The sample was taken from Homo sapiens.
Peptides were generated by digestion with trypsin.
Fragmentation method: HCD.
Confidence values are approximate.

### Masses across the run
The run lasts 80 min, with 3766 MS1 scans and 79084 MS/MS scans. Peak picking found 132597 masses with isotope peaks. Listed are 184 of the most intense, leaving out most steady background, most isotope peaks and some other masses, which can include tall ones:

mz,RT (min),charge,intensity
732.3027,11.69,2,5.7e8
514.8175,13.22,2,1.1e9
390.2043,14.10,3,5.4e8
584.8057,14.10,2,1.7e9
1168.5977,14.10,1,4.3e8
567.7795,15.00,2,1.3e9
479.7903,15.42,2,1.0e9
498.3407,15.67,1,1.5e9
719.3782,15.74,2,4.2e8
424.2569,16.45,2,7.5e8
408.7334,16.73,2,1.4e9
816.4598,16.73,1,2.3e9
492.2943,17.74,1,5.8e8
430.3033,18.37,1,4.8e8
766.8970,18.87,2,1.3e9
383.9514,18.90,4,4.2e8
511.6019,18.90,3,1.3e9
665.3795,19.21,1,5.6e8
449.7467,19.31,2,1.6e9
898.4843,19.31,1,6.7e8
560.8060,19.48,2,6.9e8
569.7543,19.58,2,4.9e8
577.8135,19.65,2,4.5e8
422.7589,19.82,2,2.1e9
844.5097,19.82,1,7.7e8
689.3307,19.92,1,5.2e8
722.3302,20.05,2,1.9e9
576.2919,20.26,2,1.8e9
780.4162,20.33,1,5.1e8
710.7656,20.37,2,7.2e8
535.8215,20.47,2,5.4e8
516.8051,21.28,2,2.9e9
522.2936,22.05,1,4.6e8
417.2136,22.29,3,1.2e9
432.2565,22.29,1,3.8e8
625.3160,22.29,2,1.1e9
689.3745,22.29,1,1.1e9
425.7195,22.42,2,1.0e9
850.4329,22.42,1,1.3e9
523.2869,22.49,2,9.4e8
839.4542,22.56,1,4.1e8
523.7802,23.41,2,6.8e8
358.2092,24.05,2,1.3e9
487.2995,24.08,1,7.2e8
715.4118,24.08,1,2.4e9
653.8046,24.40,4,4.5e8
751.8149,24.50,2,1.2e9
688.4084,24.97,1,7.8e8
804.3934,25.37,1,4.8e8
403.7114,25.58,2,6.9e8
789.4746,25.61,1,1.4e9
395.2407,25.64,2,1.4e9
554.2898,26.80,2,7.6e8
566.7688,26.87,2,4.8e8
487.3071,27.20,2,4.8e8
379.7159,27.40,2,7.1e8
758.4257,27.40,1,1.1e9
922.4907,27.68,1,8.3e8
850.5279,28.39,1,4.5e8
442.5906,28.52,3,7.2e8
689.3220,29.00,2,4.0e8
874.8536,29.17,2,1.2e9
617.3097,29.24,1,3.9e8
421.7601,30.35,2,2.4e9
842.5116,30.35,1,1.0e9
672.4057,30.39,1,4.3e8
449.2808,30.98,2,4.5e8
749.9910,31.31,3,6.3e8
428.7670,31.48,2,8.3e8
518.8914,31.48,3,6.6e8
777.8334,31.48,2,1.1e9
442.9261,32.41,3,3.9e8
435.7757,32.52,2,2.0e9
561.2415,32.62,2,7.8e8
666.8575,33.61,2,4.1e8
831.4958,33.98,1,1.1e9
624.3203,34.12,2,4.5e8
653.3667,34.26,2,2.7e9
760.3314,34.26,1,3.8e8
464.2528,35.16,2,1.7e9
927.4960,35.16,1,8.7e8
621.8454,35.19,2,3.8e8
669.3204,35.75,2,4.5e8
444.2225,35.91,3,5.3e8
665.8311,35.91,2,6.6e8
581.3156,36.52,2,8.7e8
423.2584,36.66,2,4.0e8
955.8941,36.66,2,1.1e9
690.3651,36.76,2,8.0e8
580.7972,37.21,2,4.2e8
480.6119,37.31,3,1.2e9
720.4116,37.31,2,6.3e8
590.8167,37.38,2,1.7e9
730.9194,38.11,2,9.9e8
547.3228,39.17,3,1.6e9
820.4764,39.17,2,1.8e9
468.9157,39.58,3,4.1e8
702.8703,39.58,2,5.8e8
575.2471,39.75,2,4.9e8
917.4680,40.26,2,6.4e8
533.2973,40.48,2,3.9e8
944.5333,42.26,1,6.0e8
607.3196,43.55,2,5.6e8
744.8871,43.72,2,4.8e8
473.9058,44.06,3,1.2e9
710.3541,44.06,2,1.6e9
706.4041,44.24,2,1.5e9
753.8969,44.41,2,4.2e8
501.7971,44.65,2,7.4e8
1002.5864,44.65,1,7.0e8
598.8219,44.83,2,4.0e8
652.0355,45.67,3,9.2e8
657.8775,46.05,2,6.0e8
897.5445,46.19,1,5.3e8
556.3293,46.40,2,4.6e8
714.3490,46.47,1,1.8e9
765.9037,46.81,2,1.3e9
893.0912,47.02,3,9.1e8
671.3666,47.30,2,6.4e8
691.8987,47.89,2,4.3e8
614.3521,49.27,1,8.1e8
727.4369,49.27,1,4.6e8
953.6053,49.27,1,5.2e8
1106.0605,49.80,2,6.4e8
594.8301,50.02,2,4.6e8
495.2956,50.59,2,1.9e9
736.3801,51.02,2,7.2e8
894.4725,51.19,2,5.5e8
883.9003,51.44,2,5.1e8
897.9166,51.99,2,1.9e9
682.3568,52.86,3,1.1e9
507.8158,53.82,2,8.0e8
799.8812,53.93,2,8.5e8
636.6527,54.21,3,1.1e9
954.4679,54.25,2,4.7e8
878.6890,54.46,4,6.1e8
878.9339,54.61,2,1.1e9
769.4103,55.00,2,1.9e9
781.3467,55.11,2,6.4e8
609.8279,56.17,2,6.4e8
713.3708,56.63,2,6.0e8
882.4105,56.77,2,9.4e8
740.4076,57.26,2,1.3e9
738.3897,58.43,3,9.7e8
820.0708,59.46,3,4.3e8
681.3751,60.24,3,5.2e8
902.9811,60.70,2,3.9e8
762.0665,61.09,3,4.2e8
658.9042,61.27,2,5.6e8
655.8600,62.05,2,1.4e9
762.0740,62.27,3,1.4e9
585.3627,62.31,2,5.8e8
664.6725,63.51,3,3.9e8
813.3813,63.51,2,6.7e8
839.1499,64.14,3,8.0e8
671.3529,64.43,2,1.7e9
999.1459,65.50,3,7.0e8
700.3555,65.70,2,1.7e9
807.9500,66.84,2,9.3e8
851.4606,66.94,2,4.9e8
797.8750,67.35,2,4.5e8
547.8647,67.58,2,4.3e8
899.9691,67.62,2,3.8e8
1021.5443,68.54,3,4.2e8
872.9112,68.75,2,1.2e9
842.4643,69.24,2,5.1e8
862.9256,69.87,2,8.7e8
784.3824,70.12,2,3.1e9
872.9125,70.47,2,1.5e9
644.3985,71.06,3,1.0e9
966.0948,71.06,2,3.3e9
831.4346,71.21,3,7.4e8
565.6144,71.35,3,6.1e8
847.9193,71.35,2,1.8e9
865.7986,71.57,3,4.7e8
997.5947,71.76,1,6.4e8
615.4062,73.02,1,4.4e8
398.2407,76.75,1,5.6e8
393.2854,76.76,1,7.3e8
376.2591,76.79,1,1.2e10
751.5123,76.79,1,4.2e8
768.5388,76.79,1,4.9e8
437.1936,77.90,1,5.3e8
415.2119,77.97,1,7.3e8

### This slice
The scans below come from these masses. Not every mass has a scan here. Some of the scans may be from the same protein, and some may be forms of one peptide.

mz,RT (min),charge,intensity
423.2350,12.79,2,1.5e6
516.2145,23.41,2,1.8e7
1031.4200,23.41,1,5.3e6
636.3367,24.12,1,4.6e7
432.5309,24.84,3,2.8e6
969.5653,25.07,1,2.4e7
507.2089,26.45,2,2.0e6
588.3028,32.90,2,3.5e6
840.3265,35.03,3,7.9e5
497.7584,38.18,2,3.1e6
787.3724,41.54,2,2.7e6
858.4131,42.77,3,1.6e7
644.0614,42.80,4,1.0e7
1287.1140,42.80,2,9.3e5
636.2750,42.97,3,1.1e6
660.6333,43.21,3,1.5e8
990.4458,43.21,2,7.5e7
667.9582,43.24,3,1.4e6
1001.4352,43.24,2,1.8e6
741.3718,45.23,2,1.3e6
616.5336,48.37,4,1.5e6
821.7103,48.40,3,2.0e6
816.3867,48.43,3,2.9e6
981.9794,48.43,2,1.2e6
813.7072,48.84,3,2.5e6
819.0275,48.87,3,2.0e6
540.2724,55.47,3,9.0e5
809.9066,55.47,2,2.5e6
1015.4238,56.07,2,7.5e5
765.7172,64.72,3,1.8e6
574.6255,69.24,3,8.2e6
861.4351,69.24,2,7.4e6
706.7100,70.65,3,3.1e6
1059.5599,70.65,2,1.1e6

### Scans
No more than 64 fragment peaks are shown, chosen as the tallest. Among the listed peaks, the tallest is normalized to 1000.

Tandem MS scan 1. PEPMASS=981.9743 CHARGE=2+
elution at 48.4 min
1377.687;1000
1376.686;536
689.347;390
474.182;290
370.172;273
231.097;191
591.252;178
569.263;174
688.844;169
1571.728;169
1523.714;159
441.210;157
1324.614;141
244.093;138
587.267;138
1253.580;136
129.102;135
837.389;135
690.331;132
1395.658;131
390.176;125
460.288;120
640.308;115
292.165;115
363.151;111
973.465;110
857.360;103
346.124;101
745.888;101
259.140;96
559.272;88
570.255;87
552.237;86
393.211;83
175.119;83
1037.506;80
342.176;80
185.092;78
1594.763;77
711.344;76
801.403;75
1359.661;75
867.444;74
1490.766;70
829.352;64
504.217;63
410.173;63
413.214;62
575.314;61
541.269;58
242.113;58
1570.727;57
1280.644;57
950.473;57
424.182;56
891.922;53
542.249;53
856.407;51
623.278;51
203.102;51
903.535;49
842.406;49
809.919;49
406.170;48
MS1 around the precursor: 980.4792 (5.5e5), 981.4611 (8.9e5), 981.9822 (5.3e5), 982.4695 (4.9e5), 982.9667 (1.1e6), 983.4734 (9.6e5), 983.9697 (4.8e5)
Top hit: TEDQLPSC(+57.02)ESLKDTIAR
Estimated confidence: near certain
From: Phosphoglycerate mutase 1 (PGAM1, P18669)
Annotated peaks: 175.12 [y1], 203.10 [a2], 231.10 [b2], 346.12 [b3], 460.29 [y4], 474.18 [b4], 559.27 [a5], 575.31 [y5], 587.27 [b5], 688.84 [y12^2+], 973.47 [precursor-NH3^2+], 1359.66 [y12-NH3], 1376.69 [y12]

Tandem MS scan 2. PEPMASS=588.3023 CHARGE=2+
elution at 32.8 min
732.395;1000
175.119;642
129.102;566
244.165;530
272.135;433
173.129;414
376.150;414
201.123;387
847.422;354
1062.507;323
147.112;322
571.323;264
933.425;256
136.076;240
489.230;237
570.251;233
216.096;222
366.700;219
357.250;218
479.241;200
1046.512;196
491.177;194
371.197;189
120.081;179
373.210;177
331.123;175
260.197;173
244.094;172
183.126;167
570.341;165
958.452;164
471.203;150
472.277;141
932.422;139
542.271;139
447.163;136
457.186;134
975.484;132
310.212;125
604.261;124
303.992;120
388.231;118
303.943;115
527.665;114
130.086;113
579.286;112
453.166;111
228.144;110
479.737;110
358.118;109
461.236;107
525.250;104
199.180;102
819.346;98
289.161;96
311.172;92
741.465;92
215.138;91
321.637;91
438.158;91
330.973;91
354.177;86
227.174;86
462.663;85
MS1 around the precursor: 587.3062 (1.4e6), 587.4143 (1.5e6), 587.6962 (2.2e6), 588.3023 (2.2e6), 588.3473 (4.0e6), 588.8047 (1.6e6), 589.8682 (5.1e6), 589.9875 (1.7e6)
Top hit: LSQDPYDLPK
Estimated confidence: near certain
From: Multiple epidermal growth factor-like domains protein 10 (MEGF10, Q96KG7)
Annotated peaks: 129.10 [y1-H2O], 130.09 [y1-NH3], 136.08 [Imm-Y], 147.11 [y1], 173.13 [a2], 201.12 [b2], 216.10 [internal SQ], 244.09 [internal QD], 244.17 [y2], 311.17 [b3-H2O], 331.12 [internal SQD], 357.25 [y3], 366.70 [y6^2+], 376.15 [internal DPY], 472.28 [y4], 479.24 [y8-H2O^2+], 479.74 [y8-NH3^2+], 491.18 [internal DPYD], 579.29 [precursor-H2O^2+], 732.40 [y6], 819.35 [b7], 847.42 [y7], 932.42 [b8], 958.45 [y8-NH3], 975.48 [y8], 1062.51 [y9]

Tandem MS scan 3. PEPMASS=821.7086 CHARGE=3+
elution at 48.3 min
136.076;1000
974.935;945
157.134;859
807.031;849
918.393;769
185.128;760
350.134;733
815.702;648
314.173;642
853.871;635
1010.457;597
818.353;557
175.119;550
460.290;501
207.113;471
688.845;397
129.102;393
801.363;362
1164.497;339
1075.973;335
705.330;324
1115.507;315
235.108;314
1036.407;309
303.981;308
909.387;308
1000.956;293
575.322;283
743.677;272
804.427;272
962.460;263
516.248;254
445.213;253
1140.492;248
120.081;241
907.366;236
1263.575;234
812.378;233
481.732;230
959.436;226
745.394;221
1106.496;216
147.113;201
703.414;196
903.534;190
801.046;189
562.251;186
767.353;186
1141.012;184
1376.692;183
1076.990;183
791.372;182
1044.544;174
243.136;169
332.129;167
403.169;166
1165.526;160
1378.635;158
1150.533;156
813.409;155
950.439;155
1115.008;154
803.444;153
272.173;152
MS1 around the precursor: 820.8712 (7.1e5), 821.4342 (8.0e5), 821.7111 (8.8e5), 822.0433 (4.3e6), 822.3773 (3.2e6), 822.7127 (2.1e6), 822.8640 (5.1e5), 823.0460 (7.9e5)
Relative to scan 1, this peptide measures about 500.17 Da heavier. The two peak together, so the shorter may have broken off the longer in the ion source. Shared peaks include scan 1's y1, y4, y5, y12 and y12^2+.
Top hit: YADLTEDQLPSC(+57.02)ESLKDTIAR with a calcium ion in place of two protons (+37.947 Da); the site is not settled
Estimated confidence: very likely
From: Phosphoglycerate mutase 1 (PGAM1, P18669)
Annotated peaks: 136.08 [Imm-Y], 175.12 [y1], 207.11 [a2], 235.11 [b2], 332.13 [b3-H2O], 350.13 [b3], 445.21 [b4-H2O], 460.29 [y4], 575.32 [y5], 688.85 [y12^2+], 703.41 [y6], 705.33 [y18^3+], 743.68 [y19^3+], 745.39 [y13^2+], 767.35 [y20^3+], 815.70 [precursor-H2O^3+], 903.53 [y8], 950.44 [y16^2+], 1000.96 [y17^2+], 1106.50 [y19-NH3^2+], 1115.01 [y19^2+], 1115.51 [y19^2+ iso1], 1150.53 [y20^2+], 1376.69 [y12]

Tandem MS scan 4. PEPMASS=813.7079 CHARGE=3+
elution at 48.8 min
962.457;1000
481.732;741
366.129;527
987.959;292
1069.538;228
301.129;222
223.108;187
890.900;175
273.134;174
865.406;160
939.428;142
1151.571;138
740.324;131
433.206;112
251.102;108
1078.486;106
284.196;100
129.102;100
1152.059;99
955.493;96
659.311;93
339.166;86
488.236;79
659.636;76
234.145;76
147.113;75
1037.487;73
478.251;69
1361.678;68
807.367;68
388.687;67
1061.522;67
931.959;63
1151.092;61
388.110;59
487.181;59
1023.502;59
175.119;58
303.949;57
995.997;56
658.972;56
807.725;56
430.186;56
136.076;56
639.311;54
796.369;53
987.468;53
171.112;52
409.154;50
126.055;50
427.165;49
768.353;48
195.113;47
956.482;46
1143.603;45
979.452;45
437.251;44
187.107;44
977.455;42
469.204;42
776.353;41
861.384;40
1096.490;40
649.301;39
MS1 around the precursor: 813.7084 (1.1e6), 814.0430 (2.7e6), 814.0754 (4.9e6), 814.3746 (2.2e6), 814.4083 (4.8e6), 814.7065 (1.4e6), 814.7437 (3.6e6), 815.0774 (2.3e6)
Top hit: SYDVPPPPMEPDHPFYSNISK and a sodium ion in place of a proton (+21.982 Da), position not fixed by the fragments
Estimated confidence: toss-up
From: Phosphoglycerate mutase 1 (PGAM1, P18669) (or a close relative), if the peptide is right
Annotated peaks: 129.10 [y1-H2O], 136.08 [Imm-Y], 147.11 [y1], 223.11 [a2], 234.15 [y2], 251.10 [b2], 366.13 [b3], 478.25 [y8^2+], 890.90 [y15^2+], 939.43 [y16^2+], 955.49 [y8], 987.96 [y17^2+], 1037.49 [y18^2+]

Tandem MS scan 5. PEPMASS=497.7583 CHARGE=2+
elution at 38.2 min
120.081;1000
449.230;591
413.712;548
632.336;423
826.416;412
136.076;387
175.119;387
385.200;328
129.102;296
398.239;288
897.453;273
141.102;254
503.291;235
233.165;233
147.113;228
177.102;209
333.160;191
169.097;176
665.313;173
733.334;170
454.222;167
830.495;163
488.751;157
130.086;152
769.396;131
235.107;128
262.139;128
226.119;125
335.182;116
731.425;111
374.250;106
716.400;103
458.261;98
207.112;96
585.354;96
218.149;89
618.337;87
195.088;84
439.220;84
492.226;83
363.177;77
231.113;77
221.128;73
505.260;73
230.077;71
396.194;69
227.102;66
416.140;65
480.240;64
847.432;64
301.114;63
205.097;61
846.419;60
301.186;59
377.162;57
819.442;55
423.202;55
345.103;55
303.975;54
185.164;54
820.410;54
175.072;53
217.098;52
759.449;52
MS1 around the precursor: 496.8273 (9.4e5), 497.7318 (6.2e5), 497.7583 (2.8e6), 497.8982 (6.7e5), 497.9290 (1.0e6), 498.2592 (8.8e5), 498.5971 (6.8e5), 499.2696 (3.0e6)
Top hit: PAGHEEAKR
Estimated confidence: near certain
From: Phosphoglycerate mutase 1 (PGAM1, P18669) (or a close relative)
Annotated peaks: 141.10 [a2], 169.10 [b2], 175.12 [y1], 195.09 [internal GH], 226.12 [b3], 335.18 [a4], 363.18 [b4], 374.25 [y3], 385.20 [y6^2+], 413.71 [y7^2+], 449.23 [y8^2+], 488.75 [precursor-H2O^2+], 503.29 [y4], 632.34 [y5], 769.40 [y6], 826.42 [y7], 897.45 [y8]

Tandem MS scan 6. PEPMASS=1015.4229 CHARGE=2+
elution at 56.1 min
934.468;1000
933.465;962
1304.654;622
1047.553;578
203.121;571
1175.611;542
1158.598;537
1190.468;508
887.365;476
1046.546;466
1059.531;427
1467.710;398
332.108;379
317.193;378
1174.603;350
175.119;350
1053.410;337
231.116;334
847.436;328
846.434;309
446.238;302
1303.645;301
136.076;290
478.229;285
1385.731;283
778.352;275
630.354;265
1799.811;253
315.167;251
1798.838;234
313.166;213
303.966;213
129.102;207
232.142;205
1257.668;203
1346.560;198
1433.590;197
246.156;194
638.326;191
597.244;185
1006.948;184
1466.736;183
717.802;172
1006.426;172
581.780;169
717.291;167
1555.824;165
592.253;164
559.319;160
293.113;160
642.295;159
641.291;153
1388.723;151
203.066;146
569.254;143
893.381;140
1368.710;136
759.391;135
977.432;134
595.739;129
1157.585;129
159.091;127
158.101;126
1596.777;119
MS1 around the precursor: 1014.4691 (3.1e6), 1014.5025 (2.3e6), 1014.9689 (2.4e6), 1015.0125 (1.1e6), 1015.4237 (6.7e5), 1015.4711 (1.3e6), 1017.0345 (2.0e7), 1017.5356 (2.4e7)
Top hit: C(+39.99)LPGWSGVHC(+57.02)DSVC(+57.02)AEGR
Estimated confidence: likely
From: Multiple epidermal growth factor-like domains protein 10 (MEGF10, Q96KG7), if the peptide is right
Annotated peaks: 159.09 [Imm-W], 175.12 [y1], 232.14 [y2], 569.25 [a5], 592.25 [y5], 595.74 [y10^2+], 597.24 [b5], 778.35 [y7], 893.38 [y8], 977.43 [b9], 1053.41 [y9], 1190.47 [y10], 1346.56 [y12], 1433.59 [y13]

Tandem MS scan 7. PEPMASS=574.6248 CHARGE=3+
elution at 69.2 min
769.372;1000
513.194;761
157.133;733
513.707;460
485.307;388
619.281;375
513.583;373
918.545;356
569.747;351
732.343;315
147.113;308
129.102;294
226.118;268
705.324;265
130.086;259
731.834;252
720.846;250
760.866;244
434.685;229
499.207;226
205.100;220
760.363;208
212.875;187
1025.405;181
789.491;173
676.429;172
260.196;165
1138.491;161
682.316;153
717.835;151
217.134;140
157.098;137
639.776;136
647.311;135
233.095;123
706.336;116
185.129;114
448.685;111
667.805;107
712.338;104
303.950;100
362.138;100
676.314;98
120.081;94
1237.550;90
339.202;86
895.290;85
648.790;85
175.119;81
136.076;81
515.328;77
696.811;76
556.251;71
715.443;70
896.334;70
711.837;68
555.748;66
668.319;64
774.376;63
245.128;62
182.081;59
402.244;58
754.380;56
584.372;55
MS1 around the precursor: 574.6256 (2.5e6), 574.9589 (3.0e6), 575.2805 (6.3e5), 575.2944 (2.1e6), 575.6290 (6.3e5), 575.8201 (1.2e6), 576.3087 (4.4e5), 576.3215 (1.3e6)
Top hit: ALPFWNEEIVPQIK, carrying a calcium ion in place of two protons (+37.947 Da) at an undetermined site
Estimated confidence: very likely
From: Phosphoglycerate mutase 1 (PGAM1, P18669) (or a close relative)
Annotated peaks: 120.08 [Imm-F], 129.10 [y1-H2O], 130.09 [y1-NH3], 147.11 [y1], 157.13 [a2], 185.13 [b2], 260.20 [y2], 339.20 [internal PQI], 485.31 [y4], 584.37 [y5], 647.31 [y10^2+], 711.84 [y11-H2O^2+], 712.34 [b6-NH3], 720.85 [y11^2+], 760.36 [y12-H2O^2+], 760.87 [y12-NH3^2+], 769.37 [y12^2+], 1025.41 [b8], 1138.49 [b9], 1237.55 [b10]

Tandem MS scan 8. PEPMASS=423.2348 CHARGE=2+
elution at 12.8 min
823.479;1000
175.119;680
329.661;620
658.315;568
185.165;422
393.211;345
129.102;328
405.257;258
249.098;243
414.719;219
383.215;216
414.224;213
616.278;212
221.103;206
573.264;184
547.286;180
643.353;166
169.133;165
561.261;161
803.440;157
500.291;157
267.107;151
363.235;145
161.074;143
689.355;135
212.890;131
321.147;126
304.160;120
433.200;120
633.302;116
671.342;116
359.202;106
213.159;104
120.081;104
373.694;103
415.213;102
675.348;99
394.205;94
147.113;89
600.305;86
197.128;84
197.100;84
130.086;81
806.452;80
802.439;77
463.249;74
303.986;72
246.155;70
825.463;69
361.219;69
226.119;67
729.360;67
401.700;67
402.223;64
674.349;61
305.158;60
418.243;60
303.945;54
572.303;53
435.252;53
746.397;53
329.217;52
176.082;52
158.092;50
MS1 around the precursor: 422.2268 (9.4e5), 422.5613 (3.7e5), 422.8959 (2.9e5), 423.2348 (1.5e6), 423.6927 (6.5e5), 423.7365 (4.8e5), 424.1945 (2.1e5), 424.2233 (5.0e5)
Top hit: VIVEHAR and a sodium ion in place of a proton (+21.982 Da), position not fixed by the fragments
Estimated confidence: very likely
From: Serine/arginine-rich splicing factor 4 (SRSF4, Q08170) (or a close relative)
Annotated peaks: 158.09 [y1-NH3], 175.12 [y1], 185.17 [a2], 213.16 [b2], 246.16 [y2], 373.69 [y6^2+], 383.22 [y3], 414.22 [precursor-H2O^2+], 414.72 [precursor-NH3^2+], 435.25 [a4], 463.25 [b4], 600.31 [b5], 616.28 [y5-NH3], 633.30 [y5], 643.35 [a6], 671.34 [b6], 729.36 [y6-NH3], 746.40 [y6]

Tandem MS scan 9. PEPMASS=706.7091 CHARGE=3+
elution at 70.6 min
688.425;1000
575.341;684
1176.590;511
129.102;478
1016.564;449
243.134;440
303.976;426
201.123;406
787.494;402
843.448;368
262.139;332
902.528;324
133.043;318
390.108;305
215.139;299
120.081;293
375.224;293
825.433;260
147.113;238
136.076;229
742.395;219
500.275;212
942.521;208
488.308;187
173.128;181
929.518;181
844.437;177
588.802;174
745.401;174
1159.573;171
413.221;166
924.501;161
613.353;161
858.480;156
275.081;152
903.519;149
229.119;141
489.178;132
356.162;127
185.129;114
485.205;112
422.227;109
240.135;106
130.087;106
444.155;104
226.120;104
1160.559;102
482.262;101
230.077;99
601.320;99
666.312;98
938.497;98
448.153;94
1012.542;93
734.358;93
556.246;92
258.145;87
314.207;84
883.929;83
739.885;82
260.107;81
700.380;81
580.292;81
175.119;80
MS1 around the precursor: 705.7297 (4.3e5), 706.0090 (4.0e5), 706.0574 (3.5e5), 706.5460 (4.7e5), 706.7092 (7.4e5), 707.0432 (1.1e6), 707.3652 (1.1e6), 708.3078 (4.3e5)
Top hit: IEKELETVC(+57.02)NDVLSLLDK
Estimated confidence: near certain
From: 14-3-3 protein eta (YWHAH, Q04917)
Annotated peaks: 129.10 [y1-H2O], 130.09 [y1-NH3], 133.04 [Imm-C(cam)], 147.11 [y1], 173.13 [internal TV-CO], 201.12 [internal TV], 215.14 [a2], 229.12 [internal LD], 230.08 [internal ND], 240.14 [internal EK-H2O], 243.13 [b2], 258.15 [internal EK], 260.11 [internal VC(+57.02)], 262.14 [y2], 275.08 [internal C(+57.02)N], 314.21 [internal LSL], 375.22 [y3], 390.11 [internal C(+57.02)ND], 413.22 [b7-H2O^2+], 422.23 [b7^2+], 482.26 [b4-H2O], 488.31 [y4], 489.18 [internal VC(+57.02)ND], 500.28 [b4], 575.34 [y5], 580.29 [y10-NH3^2+], 588.80 [y10^2+], 613.35 [b5], 666.31 [b11^2+], 688.43 [y6], 742.40 [b6], 787.49 [y7], 825.43 [b7-H2O], 843.45 [b7], 902.53 [y8], 924.50 [b8-H2O], 938.50 [y16^2+], 942.52 [b8], 1016.56 [y9], 1159.57 [y10-NH3], 1176.59 [y10]

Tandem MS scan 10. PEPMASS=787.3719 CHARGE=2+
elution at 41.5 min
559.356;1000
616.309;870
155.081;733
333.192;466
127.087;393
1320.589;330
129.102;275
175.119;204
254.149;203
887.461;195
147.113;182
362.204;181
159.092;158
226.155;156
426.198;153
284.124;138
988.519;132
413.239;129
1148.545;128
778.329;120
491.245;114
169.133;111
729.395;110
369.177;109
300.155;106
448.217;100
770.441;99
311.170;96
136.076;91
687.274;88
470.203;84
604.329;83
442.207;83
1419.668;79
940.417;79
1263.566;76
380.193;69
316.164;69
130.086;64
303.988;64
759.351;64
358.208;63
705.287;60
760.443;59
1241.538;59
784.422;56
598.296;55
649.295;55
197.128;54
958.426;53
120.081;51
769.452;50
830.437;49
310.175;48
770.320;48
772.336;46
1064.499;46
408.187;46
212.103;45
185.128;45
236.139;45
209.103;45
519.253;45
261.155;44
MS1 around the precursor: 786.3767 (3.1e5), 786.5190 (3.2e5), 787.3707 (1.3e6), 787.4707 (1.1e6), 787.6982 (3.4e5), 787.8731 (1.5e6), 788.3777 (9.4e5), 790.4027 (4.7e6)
Top hit: GPVGDC(+57.02)TGTLPADWK
Estimated confidence: near certain
From: Multiple epidermal growth factor-like domains protein 10 (MEGF10, Q96KG7)
Annotated peaks: 127.09 [a2], 129.10 [y1-H2O], 130.09 [y1-NH3], 147.11 [y1], 155.08 [b2], 159.09 [Imm-W], 169.13 [internal PV-CO], 197.13 [internal PV], 226.16 [a3], 236.14 [b3-H2O], 254.15 [b3], 284.12 [internal PAD], 311.17 [b4], 316.16 [y2-NH3], 333.19 [y2], 369.18 [internal PVGD], 408.19 [b5-H2O], 426.20 [b5], 448.22 [y3], 470.20 [internal PADW], 519.25 [y4], 598.30 [y5-H2O], 616.31 [y5], 687.27 [b7], 729.40 [y6], 830.44 [y7], 887.46 [y8], 940.42 [b10-H2O], 958.43 [b10], 988.52 [y9], 1148.55 [y10], 1241.54 [b13], 1263.57 [y11], 1320.59 [y12], 1419.67 [y13]

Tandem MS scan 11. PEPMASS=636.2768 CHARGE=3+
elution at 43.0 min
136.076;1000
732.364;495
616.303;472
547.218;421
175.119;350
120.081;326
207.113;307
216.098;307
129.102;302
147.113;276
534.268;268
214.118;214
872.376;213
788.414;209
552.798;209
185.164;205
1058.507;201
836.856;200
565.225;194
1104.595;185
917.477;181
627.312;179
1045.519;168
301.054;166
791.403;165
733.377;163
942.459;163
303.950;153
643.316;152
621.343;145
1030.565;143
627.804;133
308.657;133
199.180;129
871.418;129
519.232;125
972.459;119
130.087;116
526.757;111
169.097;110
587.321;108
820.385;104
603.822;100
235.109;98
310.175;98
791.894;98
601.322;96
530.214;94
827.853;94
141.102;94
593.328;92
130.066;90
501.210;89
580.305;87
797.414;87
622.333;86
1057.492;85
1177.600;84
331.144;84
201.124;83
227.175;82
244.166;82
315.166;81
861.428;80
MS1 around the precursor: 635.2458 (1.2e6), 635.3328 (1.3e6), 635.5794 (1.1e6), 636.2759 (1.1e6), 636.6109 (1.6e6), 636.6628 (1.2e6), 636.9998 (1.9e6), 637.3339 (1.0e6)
Top hit: YADLTEDQLPSC(+57.02)ESLK with a calcium ion in place of two protons (+37.947 Da) (unlocalised)
Estimated confidence: toss-up
From: Phosphoglycerate mutase 1 (PGAM1, P18669), if the peptide is right
Annotated peaks: 129.10 [y1-H2O], 130.09 [y1-NH3], 136.08 [Imm-Y], 147.11 [y1], 207.11 [a2], 235.11 [b2], 820.39 [y7], 827.85 [y14-H2O^2+], 836.86 [y14^2+], 872.38 [y15^2+]

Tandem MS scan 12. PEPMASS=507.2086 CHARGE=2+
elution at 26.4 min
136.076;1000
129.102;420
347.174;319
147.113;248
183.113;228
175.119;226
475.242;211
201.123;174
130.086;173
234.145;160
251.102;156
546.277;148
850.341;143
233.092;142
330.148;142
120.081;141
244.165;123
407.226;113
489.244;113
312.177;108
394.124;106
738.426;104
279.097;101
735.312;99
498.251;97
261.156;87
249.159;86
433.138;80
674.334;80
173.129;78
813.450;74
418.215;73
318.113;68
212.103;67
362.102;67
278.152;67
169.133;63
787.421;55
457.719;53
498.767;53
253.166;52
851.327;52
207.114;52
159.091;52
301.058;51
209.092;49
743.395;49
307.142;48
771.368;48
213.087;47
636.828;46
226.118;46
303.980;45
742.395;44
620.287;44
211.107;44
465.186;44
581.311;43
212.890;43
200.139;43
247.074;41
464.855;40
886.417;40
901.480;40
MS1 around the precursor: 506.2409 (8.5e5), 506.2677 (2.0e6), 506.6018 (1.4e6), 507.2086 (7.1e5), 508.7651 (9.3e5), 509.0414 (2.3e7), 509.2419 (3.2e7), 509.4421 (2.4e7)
Top hit: YDDMAS(-18.01)AMK
Estimated confidence: very likely
From: 14-3-3 protein eta (YWHAH, Q04917)
Annotated peaks: 129.10 [y1-H2O], 130.09 [y1-NH3], 136.08 [Imm-Y], 147.11 [y1], 212.10 [internal AS(-18.01)A], 251.10 [a2], 278.15 [y2], 279.10 [b2], 318.11 [internal DMA], 362.10 [internal DDM], 394.12 [b3], 418.22 [y4], 433.14 [internal DDMA], 489.24 [y5], 620.29 [y6], 735.31 [y7], 850.34 [y8]

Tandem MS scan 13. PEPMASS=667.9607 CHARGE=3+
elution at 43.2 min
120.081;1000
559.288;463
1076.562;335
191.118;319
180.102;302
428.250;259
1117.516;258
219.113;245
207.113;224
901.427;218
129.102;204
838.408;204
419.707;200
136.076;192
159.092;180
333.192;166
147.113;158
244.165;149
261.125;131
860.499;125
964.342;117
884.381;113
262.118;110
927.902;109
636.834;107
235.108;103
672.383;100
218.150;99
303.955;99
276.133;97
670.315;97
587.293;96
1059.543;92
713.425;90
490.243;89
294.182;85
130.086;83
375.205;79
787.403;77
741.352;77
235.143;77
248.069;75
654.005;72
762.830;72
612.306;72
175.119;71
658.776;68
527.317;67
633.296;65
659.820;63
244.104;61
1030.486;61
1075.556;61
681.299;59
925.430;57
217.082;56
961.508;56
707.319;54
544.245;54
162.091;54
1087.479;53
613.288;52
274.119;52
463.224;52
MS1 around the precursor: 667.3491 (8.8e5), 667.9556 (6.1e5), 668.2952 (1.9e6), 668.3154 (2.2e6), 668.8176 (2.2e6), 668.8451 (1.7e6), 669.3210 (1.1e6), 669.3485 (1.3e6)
Top hit: FSGWYDADLSPAGHEEAK with a sodium ion in place of a proton (+21.982 Da) (unlocalised)
Estimated confidence: very likely
From: Phosphoglycerate mutase 1 (PGAM1, P18669)
Annotated peaks: 120.08 [Imm-F], 129.10 [y1-H2O], 130.09 [y1-NH3], 136.08 [Imm-Y], 147.11 [y1], 159.09 [Imm-W], 207.11 [a2], 218.15 [y2], 235.11 [b2], 274.12 [b3-H2O], 419.71 [y8^2+], 463.22 [y9^2+], 613.29 [y5], 670.32 [y6], 681.30 [y13^2+], 741.35 [y7], 762.83 [y14^2+], 838.41 [y8], 884.38 [y16^2+], 925.43 [y9], 927.90 [y17^2+], 964.34 [b8]

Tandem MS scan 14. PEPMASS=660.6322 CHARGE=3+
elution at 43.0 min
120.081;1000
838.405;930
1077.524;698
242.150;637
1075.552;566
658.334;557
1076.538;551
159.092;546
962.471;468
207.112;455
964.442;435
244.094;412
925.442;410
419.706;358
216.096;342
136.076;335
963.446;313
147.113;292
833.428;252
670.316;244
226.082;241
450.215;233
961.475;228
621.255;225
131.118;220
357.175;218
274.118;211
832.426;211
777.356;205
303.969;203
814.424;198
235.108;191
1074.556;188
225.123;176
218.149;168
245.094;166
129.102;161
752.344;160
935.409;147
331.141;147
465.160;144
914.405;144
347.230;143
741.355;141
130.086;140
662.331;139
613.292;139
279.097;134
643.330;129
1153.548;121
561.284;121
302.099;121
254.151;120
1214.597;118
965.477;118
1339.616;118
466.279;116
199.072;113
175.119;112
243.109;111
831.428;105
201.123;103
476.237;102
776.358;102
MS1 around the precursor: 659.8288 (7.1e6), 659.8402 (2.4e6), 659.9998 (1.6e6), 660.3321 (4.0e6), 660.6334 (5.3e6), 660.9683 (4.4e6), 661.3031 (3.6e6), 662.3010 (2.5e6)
Against scan 13, this peptide measures about 21.99 Da lighter. The peaks in common include that scan's y1, y2, y5, y6, y7, y8, y8^2+ and y9.
Top hit: FSGWYDADLSPAGHEEAK
Estimated confidence: near certain
From: Phosphoglycerate mutase 1 (PGAM1, P18669)
Annotated peaks: 120.08 [Imm-F], 129.10 [y1-H2O], 130.09 [y1-NH3], 136.08 [Imm-Y], 147.11 [y1], 159.09 [Imm-W], 201.12 [y2-NH3], 207.11 [a2], 218.15 [y2], 235.11 [b2], 274.12 [b3-H2O], 302.10 [internal DAD], 331.14 [internal SGW], 419.71 [y8^2+], 465.16 [internal YDAD], 476.24 [y4], 613.29 [y5], 670.32 [y6], 741.36 [y7], 838.41 [y8], 925.44 [y9], 1153.55 [y11], 1339.62 [y13]

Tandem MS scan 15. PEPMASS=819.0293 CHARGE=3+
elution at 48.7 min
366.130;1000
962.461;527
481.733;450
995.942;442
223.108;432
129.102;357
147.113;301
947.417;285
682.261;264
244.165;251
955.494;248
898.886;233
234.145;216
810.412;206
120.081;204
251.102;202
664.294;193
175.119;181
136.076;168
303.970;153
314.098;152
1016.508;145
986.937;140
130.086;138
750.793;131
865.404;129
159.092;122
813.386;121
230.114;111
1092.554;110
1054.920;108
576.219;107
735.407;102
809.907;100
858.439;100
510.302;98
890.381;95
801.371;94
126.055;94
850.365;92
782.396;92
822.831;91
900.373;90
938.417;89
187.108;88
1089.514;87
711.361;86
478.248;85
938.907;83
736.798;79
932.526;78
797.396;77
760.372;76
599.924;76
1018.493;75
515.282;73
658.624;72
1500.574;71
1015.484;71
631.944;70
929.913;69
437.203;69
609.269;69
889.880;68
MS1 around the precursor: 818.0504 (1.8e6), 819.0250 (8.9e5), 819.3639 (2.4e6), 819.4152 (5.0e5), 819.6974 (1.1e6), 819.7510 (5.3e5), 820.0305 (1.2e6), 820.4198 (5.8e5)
Top hit: SYDVPPPPMEPDHPFYSNISK, carrying a potassium ion in place of a proton (+37.956 Da) at an undetermined site
Estimated confidence: very likely
From: Phosphoglycerate mutase 1 (PGAM1, P18669) (or a close relative)
Annotated peaks: 120.08 [Imm-F], 129.10 [y1-H2O], 130.09 [y1-NH3], 136.08 [Imm-Y], 147.11 [y1], 223.11 [a2], 234.15 [y2], 251.10 [b2], 366.13 [b3], 478.25 [y8^2+], 609.27 [internal PFYSN], 711.36 [y6], 750.79 [b13^2+], 850.37 [y14^2+], 858.44 [y7], 889.88 [y15-H2O^2+], 890.38 [y15-NH3^2+], 898.89 [y15^2+], 938.42 [y16-H2O^2+], 938.91 [y16-NH3^2+], 947.42 [y16^2+], 955.49 [y8], 986.94 [y17-H2O^2+], 995.94 [y17^2+], 1054.92 [b18^2+], 1092.55 [y9], 1500.57 [b13]

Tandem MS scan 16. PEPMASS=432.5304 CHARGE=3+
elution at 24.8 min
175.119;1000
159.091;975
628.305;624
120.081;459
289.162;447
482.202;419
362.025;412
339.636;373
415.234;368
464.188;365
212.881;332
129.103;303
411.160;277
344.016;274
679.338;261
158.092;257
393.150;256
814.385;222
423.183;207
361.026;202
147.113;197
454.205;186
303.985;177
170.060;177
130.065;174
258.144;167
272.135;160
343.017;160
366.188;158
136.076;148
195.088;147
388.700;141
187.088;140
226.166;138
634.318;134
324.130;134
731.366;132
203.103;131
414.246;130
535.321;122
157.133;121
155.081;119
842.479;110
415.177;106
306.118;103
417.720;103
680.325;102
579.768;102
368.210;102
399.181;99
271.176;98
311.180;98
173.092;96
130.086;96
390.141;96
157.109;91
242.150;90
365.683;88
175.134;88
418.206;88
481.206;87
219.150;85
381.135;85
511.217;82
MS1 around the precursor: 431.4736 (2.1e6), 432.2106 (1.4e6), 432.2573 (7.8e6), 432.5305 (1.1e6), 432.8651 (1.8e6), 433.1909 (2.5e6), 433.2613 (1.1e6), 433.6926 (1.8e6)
Top hit: HGESAWN(-17.03)LENR
Estimated confidence: likely
From: Phosphoglycerate mutase 1 (PGAM1, P18669), if the peptide is right
Annotated peaks: 157.11 [y1-H2O], 158.09 [y1-NH3], 159.09 [Imm-W], 175.12 [y1], 195.09 [b2], 272.14 [y2-NH3], 289.16 [y2], 306.12 [b3-H2O], 324.13 [b3], 393.15 [b4-H2O], 399.18 [y6-NH3^2+], 411.16 [b4], 418.21 [y3], 454.21 [a5], 464.19 [b5-H2O], 482.20 [b5], 579.77 [y10^2+], 628.31 [y5], 814.39 [y6]

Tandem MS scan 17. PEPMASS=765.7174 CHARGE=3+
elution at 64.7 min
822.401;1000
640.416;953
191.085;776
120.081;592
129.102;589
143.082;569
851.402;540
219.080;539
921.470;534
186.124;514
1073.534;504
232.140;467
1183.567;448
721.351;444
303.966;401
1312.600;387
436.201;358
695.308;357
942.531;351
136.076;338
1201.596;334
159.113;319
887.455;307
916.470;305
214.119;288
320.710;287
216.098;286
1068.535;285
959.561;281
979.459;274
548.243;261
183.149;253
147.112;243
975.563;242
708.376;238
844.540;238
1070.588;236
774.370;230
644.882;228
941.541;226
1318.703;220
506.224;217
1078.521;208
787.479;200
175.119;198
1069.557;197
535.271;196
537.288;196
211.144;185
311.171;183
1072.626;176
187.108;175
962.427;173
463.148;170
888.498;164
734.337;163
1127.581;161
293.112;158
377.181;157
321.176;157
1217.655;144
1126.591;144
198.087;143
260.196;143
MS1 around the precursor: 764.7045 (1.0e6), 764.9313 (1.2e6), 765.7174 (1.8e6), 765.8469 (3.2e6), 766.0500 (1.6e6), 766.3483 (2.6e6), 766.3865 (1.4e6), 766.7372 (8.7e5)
Top hit: NVYEVEPTVSVVQGVFSNN(+0.98)GR
Estimated confidence: very likely
From: Multiple epidermal growth factor-like domains protein 10 (MEGF10, Q96KG7)
Annotated peaks: 120.08 [Imm-F], 136.08 [Imm-Y], 175.12 [y1], 186.12 [a2], 214.12 [b2], 232.14 [y2], 377.18 [b3], 506.22 [b4], 548.24 [y5], 695.31 [y6], 734.34 [b6], 851.40 [y8], 962.43 [y9-NH3], 979.46 [y9], 1078.52 [y10]

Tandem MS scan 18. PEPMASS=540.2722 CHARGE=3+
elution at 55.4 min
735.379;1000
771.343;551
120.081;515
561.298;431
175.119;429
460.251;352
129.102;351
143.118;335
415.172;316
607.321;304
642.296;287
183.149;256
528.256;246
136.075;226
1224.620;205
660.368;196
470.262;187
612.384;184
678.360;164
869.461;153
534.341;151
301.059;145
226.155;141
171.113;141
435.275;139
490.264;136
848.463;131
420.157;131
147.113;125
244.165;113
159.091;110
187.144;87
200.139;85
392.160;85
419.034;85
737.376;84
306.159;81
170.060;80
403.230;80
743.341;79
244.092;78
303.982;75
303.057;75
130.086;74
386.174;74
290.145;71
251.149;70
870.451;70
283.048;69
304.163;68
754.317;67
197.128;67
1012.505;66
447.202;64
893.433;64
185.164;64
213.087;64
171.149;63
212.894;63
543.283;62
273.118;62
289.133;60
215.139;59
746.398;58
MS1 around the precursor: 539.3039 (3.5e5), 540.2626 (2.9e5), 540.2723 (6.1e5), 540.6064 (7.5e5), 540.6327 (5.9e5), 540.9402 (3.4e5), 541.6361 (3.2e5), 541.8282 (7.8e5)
Top hit: HGGYLNELGAFGLDR
Estimated confidence: near certain
From: Multiple epidermal growth factor-like domains protein 10 (MEGF10, Q96KG7)
Annotated peaks: 120.08 [Imm-F], 136.08 [Imm-Y], 143.12 [internal LG-CO], 171.11 [internal LG], 175.12 [y1], 244.09 [internal NE], 273.12 [y2-NH3], 290.15 [y2], 304.16 [y5^2+], 386.17 [b7^2+], 403.23 [y3], 415.17 [b4], 460.25 [y4], 470.26 [internal LNEL], 528.26 [b5], 607.32 [y5], 642.30 [b6], 678.36 [y6], 735.38 [y7], 754.32 [b7-NH3], 771.34 [b7], 848.46 [y8]

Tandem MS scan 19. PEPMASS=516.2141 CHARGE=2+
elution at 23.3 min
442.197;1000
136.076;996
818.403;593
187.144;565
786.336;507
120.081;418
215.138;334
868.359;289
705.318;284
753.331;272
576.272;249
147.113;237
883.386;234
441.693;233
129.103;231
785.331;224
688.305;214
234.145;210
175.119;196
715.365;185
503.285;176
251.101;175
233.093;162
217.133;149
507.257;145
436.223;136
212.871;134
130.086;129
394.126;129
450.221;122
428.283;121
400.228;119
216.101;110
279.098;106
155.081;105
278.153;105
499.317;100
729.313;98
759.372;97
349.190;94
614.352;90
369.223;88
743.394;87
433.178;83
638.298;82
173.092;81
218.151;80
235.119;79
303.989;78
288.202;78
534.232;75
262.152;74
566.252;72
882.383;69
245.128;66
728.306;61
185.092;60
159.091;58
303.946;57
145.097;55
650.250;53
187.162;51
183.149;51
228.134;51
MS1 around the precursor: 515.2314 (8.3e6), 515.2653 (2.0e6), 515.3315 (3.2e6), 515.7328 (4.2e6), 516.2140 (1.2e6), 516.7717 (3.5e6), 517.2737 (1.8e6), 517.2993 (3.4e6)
Compared with scan 12, this peptide measures about 18.01 Da heavier. Shared peaks include scan 12's b2, b3, y1 and y2. Shifted by that mass: that scan's y4 to 436.22, y5 to 507.26, y6 to 638.30, y7 to 753.33, y8 to 868.36.
Top hit: YDDMASAMK
Estimated confidence: near certain
From: 14-3-3 protein eta (YWHAH, Q04917)
Annotated peaks: 129.10 [y1-H2O], 130.09 [y1-NH3], 136.08 [Imm-Y], 147.11 [y1], 245.13 [y5-H2O^2+], 251.10 [a2], 278.15 [y2], 279.10 [b2], 349.19 [y3], 394.13 [b3], 436.22 [y4], 507.26 [y5], 638.30 [y6], 753.33 [y7], 868.36 [y8]
Probable co-eluting peptide: FPGYDSESK/2 at m/z 515.23, with 234.15 [y2], 450.22 [y4], 728.31 [y6], 785.33 [y7], 882.38 [y8]

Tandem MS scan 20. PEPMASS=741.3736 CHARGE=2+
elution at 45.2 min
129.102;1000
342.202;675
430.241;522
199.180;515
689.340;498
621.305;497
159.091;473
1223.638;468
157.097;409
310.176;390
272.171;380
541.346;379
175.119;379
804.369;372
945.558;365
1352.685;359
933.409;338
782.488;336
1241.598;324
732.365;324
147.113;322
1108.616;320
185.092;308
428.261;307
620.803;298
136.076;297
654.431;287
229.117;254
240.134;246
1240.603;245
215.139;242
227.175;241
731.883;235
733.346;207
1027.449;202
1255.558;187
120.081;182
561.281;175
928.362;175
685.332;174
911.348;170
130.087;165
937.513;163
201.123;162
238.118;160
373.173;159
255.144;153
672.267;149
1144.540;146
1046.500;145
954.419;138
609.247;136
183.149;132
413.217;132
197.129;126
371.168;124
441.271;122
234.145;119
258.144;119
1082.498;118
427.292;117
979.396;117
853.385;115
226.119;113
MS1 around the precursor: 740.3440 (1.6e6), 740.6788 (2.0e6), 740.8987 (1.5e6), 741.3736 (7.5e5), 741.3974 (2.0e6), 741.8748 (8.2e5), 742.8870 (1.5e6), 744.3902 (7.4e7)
Top hit: LLDLVQQSC(+57.02)N(+0.98)YK
Estimated confidence: near certain
From: NHP2-like protein 1 (SNU13, P55769)
Annotated peaks: 129.10 [y1-H2O], 130.09 [y1-NH3], 136.08 [Imm-Y], 147.11 [y1], 199.18 [a2], 227.18 [b2], 310.18 [y2], 342.20 [b3], 441.27 [internal LDLV], 672.27 [y5], 732.37 [precursor-H2O^2+], 911.35 [y7-NH3], 1027.45 [y8], 1255.56 [y10]

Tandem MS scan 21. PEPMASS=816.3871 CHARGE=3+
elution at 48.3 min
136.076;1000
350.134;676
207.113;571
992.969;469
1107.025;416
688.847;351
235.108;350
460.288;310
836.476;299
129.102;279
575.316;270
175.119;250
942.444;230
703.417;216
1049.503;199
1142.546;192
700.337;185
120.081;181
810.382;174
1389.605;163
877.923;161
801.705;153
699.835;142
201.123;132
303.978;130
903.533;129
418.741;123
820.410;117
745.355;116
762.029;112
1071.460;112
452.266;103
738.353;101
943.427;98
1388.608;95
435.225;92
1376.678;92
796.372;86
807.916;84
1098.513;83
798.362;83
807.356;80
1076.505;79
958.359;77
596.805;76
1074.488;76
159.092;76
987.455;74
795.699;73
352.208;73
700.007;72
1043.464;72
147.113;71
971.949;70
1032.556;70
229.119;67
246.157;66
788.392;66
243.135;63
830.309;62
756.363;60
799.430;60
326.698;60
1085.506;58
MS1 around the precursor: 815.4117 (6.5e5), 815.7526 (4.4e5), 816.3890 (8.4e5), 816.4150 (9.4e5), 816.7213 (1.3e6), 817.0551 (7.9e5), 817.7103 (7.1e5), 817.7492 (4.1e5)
Relative to scan 3, this peptide measures about 15.96 Da lighter. The peaks in common include that scan's b3, y1, y4, y5, y6, y8, y12 and y12^2+. Moved by the same mass, divided by the ion's charge: scan 3's y16^2+ to 942.44, y17^2+ to 992.97, y18^3+ to 700.01, y19^2+ to 1107.03, y19^3+ to 738.35.
Top hit: YADLTEDQLPSC(+57.02)ESLKDTIAR with a sodium ion in place of a proton (+21.982 Da); the site is not settled
Estimated confidence: very likely
From: Phosphoglycerate mutase 1 (PGAM1, P18669)
Annotated peaks: 136.08 [Imm-Y], 175.12 [y1], 201.12 [internal SL], 207.11 [a2], 229.12 [internal DL], 235.11 [b2], 246.16 [y2], 350.13 [b3], 352.21 [y6^2+], 452.27 [y8^2+], 460.29 [y4], 575.32 [y5], 596.81 [y10^2+], 688.85 [y12^2+], 700.01 [y18^3+], 703.42 [y6], 738.35 [y19^3+], 762.03 [y20^3+], 810.38 [precursor-H2O^3+], 830.31 [b7], 877.92 [y15^2+], 903.53 [y8], 942.44 [y16^2+], 992.97 [y17^2+], 1032.56 [y9], 1043.46 [a9], 1049.50 [y18^2+], 1071.46 [b9], 1098.51 [y19-NH3^2+], 1107.03 [y19^2+], 1142.55 [y20^2+], 1376.68 [y12]

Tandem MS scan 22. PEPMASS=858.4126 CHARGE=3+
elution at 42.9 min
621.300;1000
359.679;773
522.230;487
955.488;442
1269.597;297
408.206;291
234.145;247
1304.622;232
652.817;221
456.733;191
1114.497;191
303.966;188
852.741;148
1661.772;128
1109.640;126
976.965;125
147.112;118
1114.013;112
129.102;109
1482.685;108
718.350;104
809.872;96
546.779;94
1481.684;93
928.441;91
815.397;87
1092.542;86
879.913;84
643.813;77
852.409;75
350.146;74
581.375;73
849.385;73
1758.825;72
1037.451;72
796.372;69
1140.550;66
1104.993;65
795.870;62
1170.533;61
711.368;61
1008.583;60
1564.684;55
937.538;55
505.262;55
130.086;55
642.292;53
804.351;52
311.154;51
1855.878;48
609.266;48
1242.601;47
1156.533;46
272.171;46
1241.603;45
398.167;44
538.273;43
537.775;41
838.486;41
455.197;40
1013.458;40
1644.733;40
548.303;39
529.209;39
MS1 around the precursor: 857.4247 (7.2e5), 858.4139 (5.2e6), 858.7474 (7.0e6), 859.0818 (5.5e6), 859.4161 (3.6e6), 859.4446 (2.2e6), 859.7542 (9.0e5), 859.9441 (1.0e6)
Relative to scan 15, this peptide measures about 118.15 Da heavier. The peaks in common include scan 15's y1, y2, y6, y8 and y9. Moved by the same mass, divided by the ion's charge: scan 15's b13^2+ to 809.87 (b14^2+ here), b18^2+ to 1114.01 (b19^2+ here).
Top hit: RSYDVPPPPMEPDHPFYSNISK
Estimated confidence: near certain
From: Phosphoglycerate mutase 1 (PGAM1, P18669) (or a close relative)
Annotated peaks: 129.10 [y1-H2O], 130.09 [y1-NH3], 147.11 [y1], 234.15 [y2], 311.15 [b5^2+], 350.15 [internal PDH], 359.68 [b6^2+], 408.21 [b7^2+], 455.20 [internal PPME], 456.73 [b8^2+], 505.26 [b9^2+], 522.23 [b4], 537.78 [y9-H2O^2+], 538.27 [y9-NH3^2+], 546.78 [y9^2+], 548.30 [y5], 609.27 [internal PFYSN], 621.30 [b5], 643.81 [y11-H2O^2+], 652.82 [y11^2+], 711.37 [y6], 718.35 [b6], 809.87 [b14^2+], 815.40 [b7], 849.39 [b15-H2O^2+], 852.41 [precursor-H2O^3+], 852.74 [precursor-NH3^3+], 879.91 [y15^2+], 928.44 [y16^2+], 955.49 [y8], 976.97 [y17^2+], 1013.46 [b17^2+], 1092.54 [y9], 1104.99 [b19-H2O^2+], 1114.01 [b19^2+], 1140.55 [b10], 1156.53 [y20-H2O^2+], 1170.53 [b20^2+], 1241.60 [a11], 1242.60 [a11 iso1], 1269.60 [b11], 1304.62 [y11], 1481.68 [b13], 1482.69 [b13 iso1], 1564.68 [y13], 1644.73 [y14-NH3], 1661.77 [y14], 1758.83 [y15], 1855.88 [y16]

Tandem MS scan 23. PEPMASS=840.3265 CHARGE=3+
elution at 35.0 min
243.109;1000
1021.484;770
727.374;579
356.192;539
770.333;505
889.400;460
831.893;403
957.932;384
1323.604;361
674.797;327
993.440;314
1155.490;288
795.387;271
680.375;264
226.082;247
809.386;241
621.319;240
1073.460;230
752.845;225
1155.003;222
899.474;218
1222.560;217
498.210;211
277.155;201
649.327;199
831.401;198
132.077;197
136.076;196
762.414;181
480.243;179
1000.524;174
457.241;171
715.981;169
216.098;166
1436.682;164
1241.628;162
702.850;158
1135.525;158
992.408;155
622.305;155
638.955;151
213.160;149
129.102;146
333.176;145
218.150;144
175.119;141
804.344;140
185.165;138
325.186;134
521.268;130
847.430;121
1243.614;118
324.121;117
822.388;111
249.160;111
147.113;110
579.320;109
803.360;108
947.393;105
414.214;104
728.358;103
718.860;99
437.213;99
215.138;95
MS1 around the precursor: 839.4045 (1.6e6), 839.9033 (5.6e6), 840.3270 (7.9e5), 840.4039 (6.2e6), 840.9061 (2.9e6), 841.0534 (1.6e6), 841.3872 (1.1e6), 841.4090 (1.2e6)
Top hit: SQC(+57.02)C(+57.02)PGFYESGEMC(+57.02)VPHC(+57.02)ADK
Estimated confidence: toss-up
From: Multiple epidermal growth factor-like domains protein 10 (MEGF10, Q96KG7), if the peptide is right
Annotated peaks: 129.10 [y1-H2O], 136.08 [Imm-Y], 147.11 [y1], 216.10 [b2], 333.18 [y3], 992.41 [y17^2+]

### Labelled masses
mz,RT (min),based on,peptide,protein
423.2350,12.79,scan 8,"VIVEHAR plus a sodium ion in place of a proton (+21.982 Da), site not determined",SRSF4 (or a close relative)
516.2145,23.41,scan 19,YDDMASAMK,YWHAH
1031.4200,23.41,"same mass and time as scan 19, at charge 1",YDDMASAMK,YWHAH
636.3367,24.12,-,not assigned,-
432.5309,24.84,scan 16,HGESAWN(-17.03)LENR (uncertain),"PGAM1, if the peptide is right"
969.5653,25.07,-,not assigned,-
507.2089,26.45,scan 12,YDDMAS(-18.01)AMK,YWHAH
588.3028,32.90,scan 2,LSQDPYDLPK,MEGF10
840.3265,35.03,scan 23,SQC(+57.02)C(+57.02)PGFYESGEMC(+57.02)VPHC(+57.02)ADK (uncertain),"MEGF10, if the peptide is right"
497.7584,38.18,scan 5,PAGHEEAKR,PGAM1 (or a close relative)
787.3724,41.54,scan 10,GPVGDC(+57.02)TGTLPADWK,MEGF10
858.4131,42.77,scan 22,RSYDVPPPPMEPDHPFYSNISK,PGAM1 (or a close relative)
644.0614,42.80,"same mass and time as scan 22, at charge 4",RSYDVPPPPMEPDHPFYSNISK,PGAM1 (or a close relative)
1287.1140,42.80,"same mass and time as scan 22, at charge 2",RSYDVPPPPMEPDHPFYSNISK,PGAM1 (or a close relative)
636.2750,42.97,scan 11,YADLTEDQLPSC(+57.02)ESLK + a calcium ion in place of two protons (+37.947 Da) (site open) (only a guess),"PGAM1, if the peptide is right"
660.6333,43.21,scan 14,FSGWYDADLSPAGHEEAK,PGAM1
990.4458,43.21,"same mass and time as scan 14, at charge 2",FSGWYDADLSPAGHEEAK,PGAM1
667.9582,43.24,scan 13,"FSGWYDADLSPAGHEEAK plus a sodium ion in place of a proton (+21.982 Da), site not determined",PGAM1
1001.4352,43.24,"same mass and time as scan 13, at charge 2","FSGWYDADLSPAGHEEAK plus a sodium ion in place of a proton (+21.982 Da), site not determined",PGAM1
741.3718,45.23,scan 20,LLDLVQQSC(+57.02)N(+0.98)YK,SNU13
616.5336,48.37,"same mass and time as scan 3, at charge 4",YADLTEDQLPSC(+57.02)ESLKDTIAR with a calcium ion in place of two protons (+37.947 Da) (unlocalised),PGAM1
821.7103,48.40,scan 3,YADLTEDQLPSC(+57.02)ESLKDTIAR with a calcium ion in place of two protons (+37.947 Da); the site is not settled,PGAM1
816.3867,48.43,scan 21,YADLTEDQLPSC(+57.02)ESLKDTIAR with a sodium ion in place of a proton (+21.982 Da); the site is not settled,PGAM1
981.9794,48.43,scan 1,TEDQLPSC(+57.02)ESLKDTIAR,PGAM1
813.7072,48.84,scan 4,SYDVPPPPMEPDHPFYSNISK with a sodium ion in place of a proton (+21.982 Da) (unlocalised) (only a guess),"PGAM1 (or a close relative), if the peptide is right"
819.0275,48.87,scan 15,"SYDVPPPPMEPDHPFYSNISK and a potassium ion in place of a proton (+37.956 Da), position not fixed by the fragments",PGAM1 (or a close relative)
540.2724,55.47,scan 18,HGGYLNELGAFGLDR,MEGF10
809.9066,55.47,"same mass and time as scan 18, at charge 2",HGGYLNELGAFGLDR,MEGF10
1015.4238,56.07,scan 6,C(+39.99)LPGWSGVHC(+57.02)DSVC(+57.02)AEGR (uncertain),"MEGF10, if the peptide is right"
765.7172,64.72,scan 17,NVYEVEPTVSVVQGVFSNN(+0.98)GR,MEGF10
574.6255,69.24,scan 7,ALPFWNEEIVPQIK + a calcium ion in place of two protons (+37.947 Da) (site open),PGAM1 (or a close relative)
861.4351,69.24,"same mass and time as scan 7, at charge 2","ALPFWNEEIVPQIK plus a calcium ion in place of two protons (+37.947 Da), site not determined",PGAM1 (or a close relative)
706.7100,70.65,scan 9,IEKELETVC(+57.02)NDVLSLLDK,YWHAH
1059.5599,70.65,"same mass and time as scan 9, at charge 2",IEKELETVC(+57.02)NDVLSLLDK,YWHAH

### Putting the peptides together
- Scans 1, 3, 5, 7, 13, 14, 15, 21 and 22: 7 peptides of Phosphoglycerate mutase 1 (PGAM1, P18669). These scans cover residues 22-40, 117-138 and 142-176 of its 254 residues. 4 of the peptides could also come from a close relative. Scans 4, 11 and 16 may belong here too.
- Scans 2, 10, 17 and 18: 4 peptides of Multiple epidermal growth factor-like domains protein 10 (MEGF10, Q96KG7). These scans cover residues 971-1000 and 1073-1103 of its 1140 residues. Scans 6 and 23 may belong here too.
- Scans 9, 12 and 19: 2 peptides of 14-3-3 protein eta (YWHAH, Q04917). These scans cover residues 20-28 and 89-106 of its 246 residues.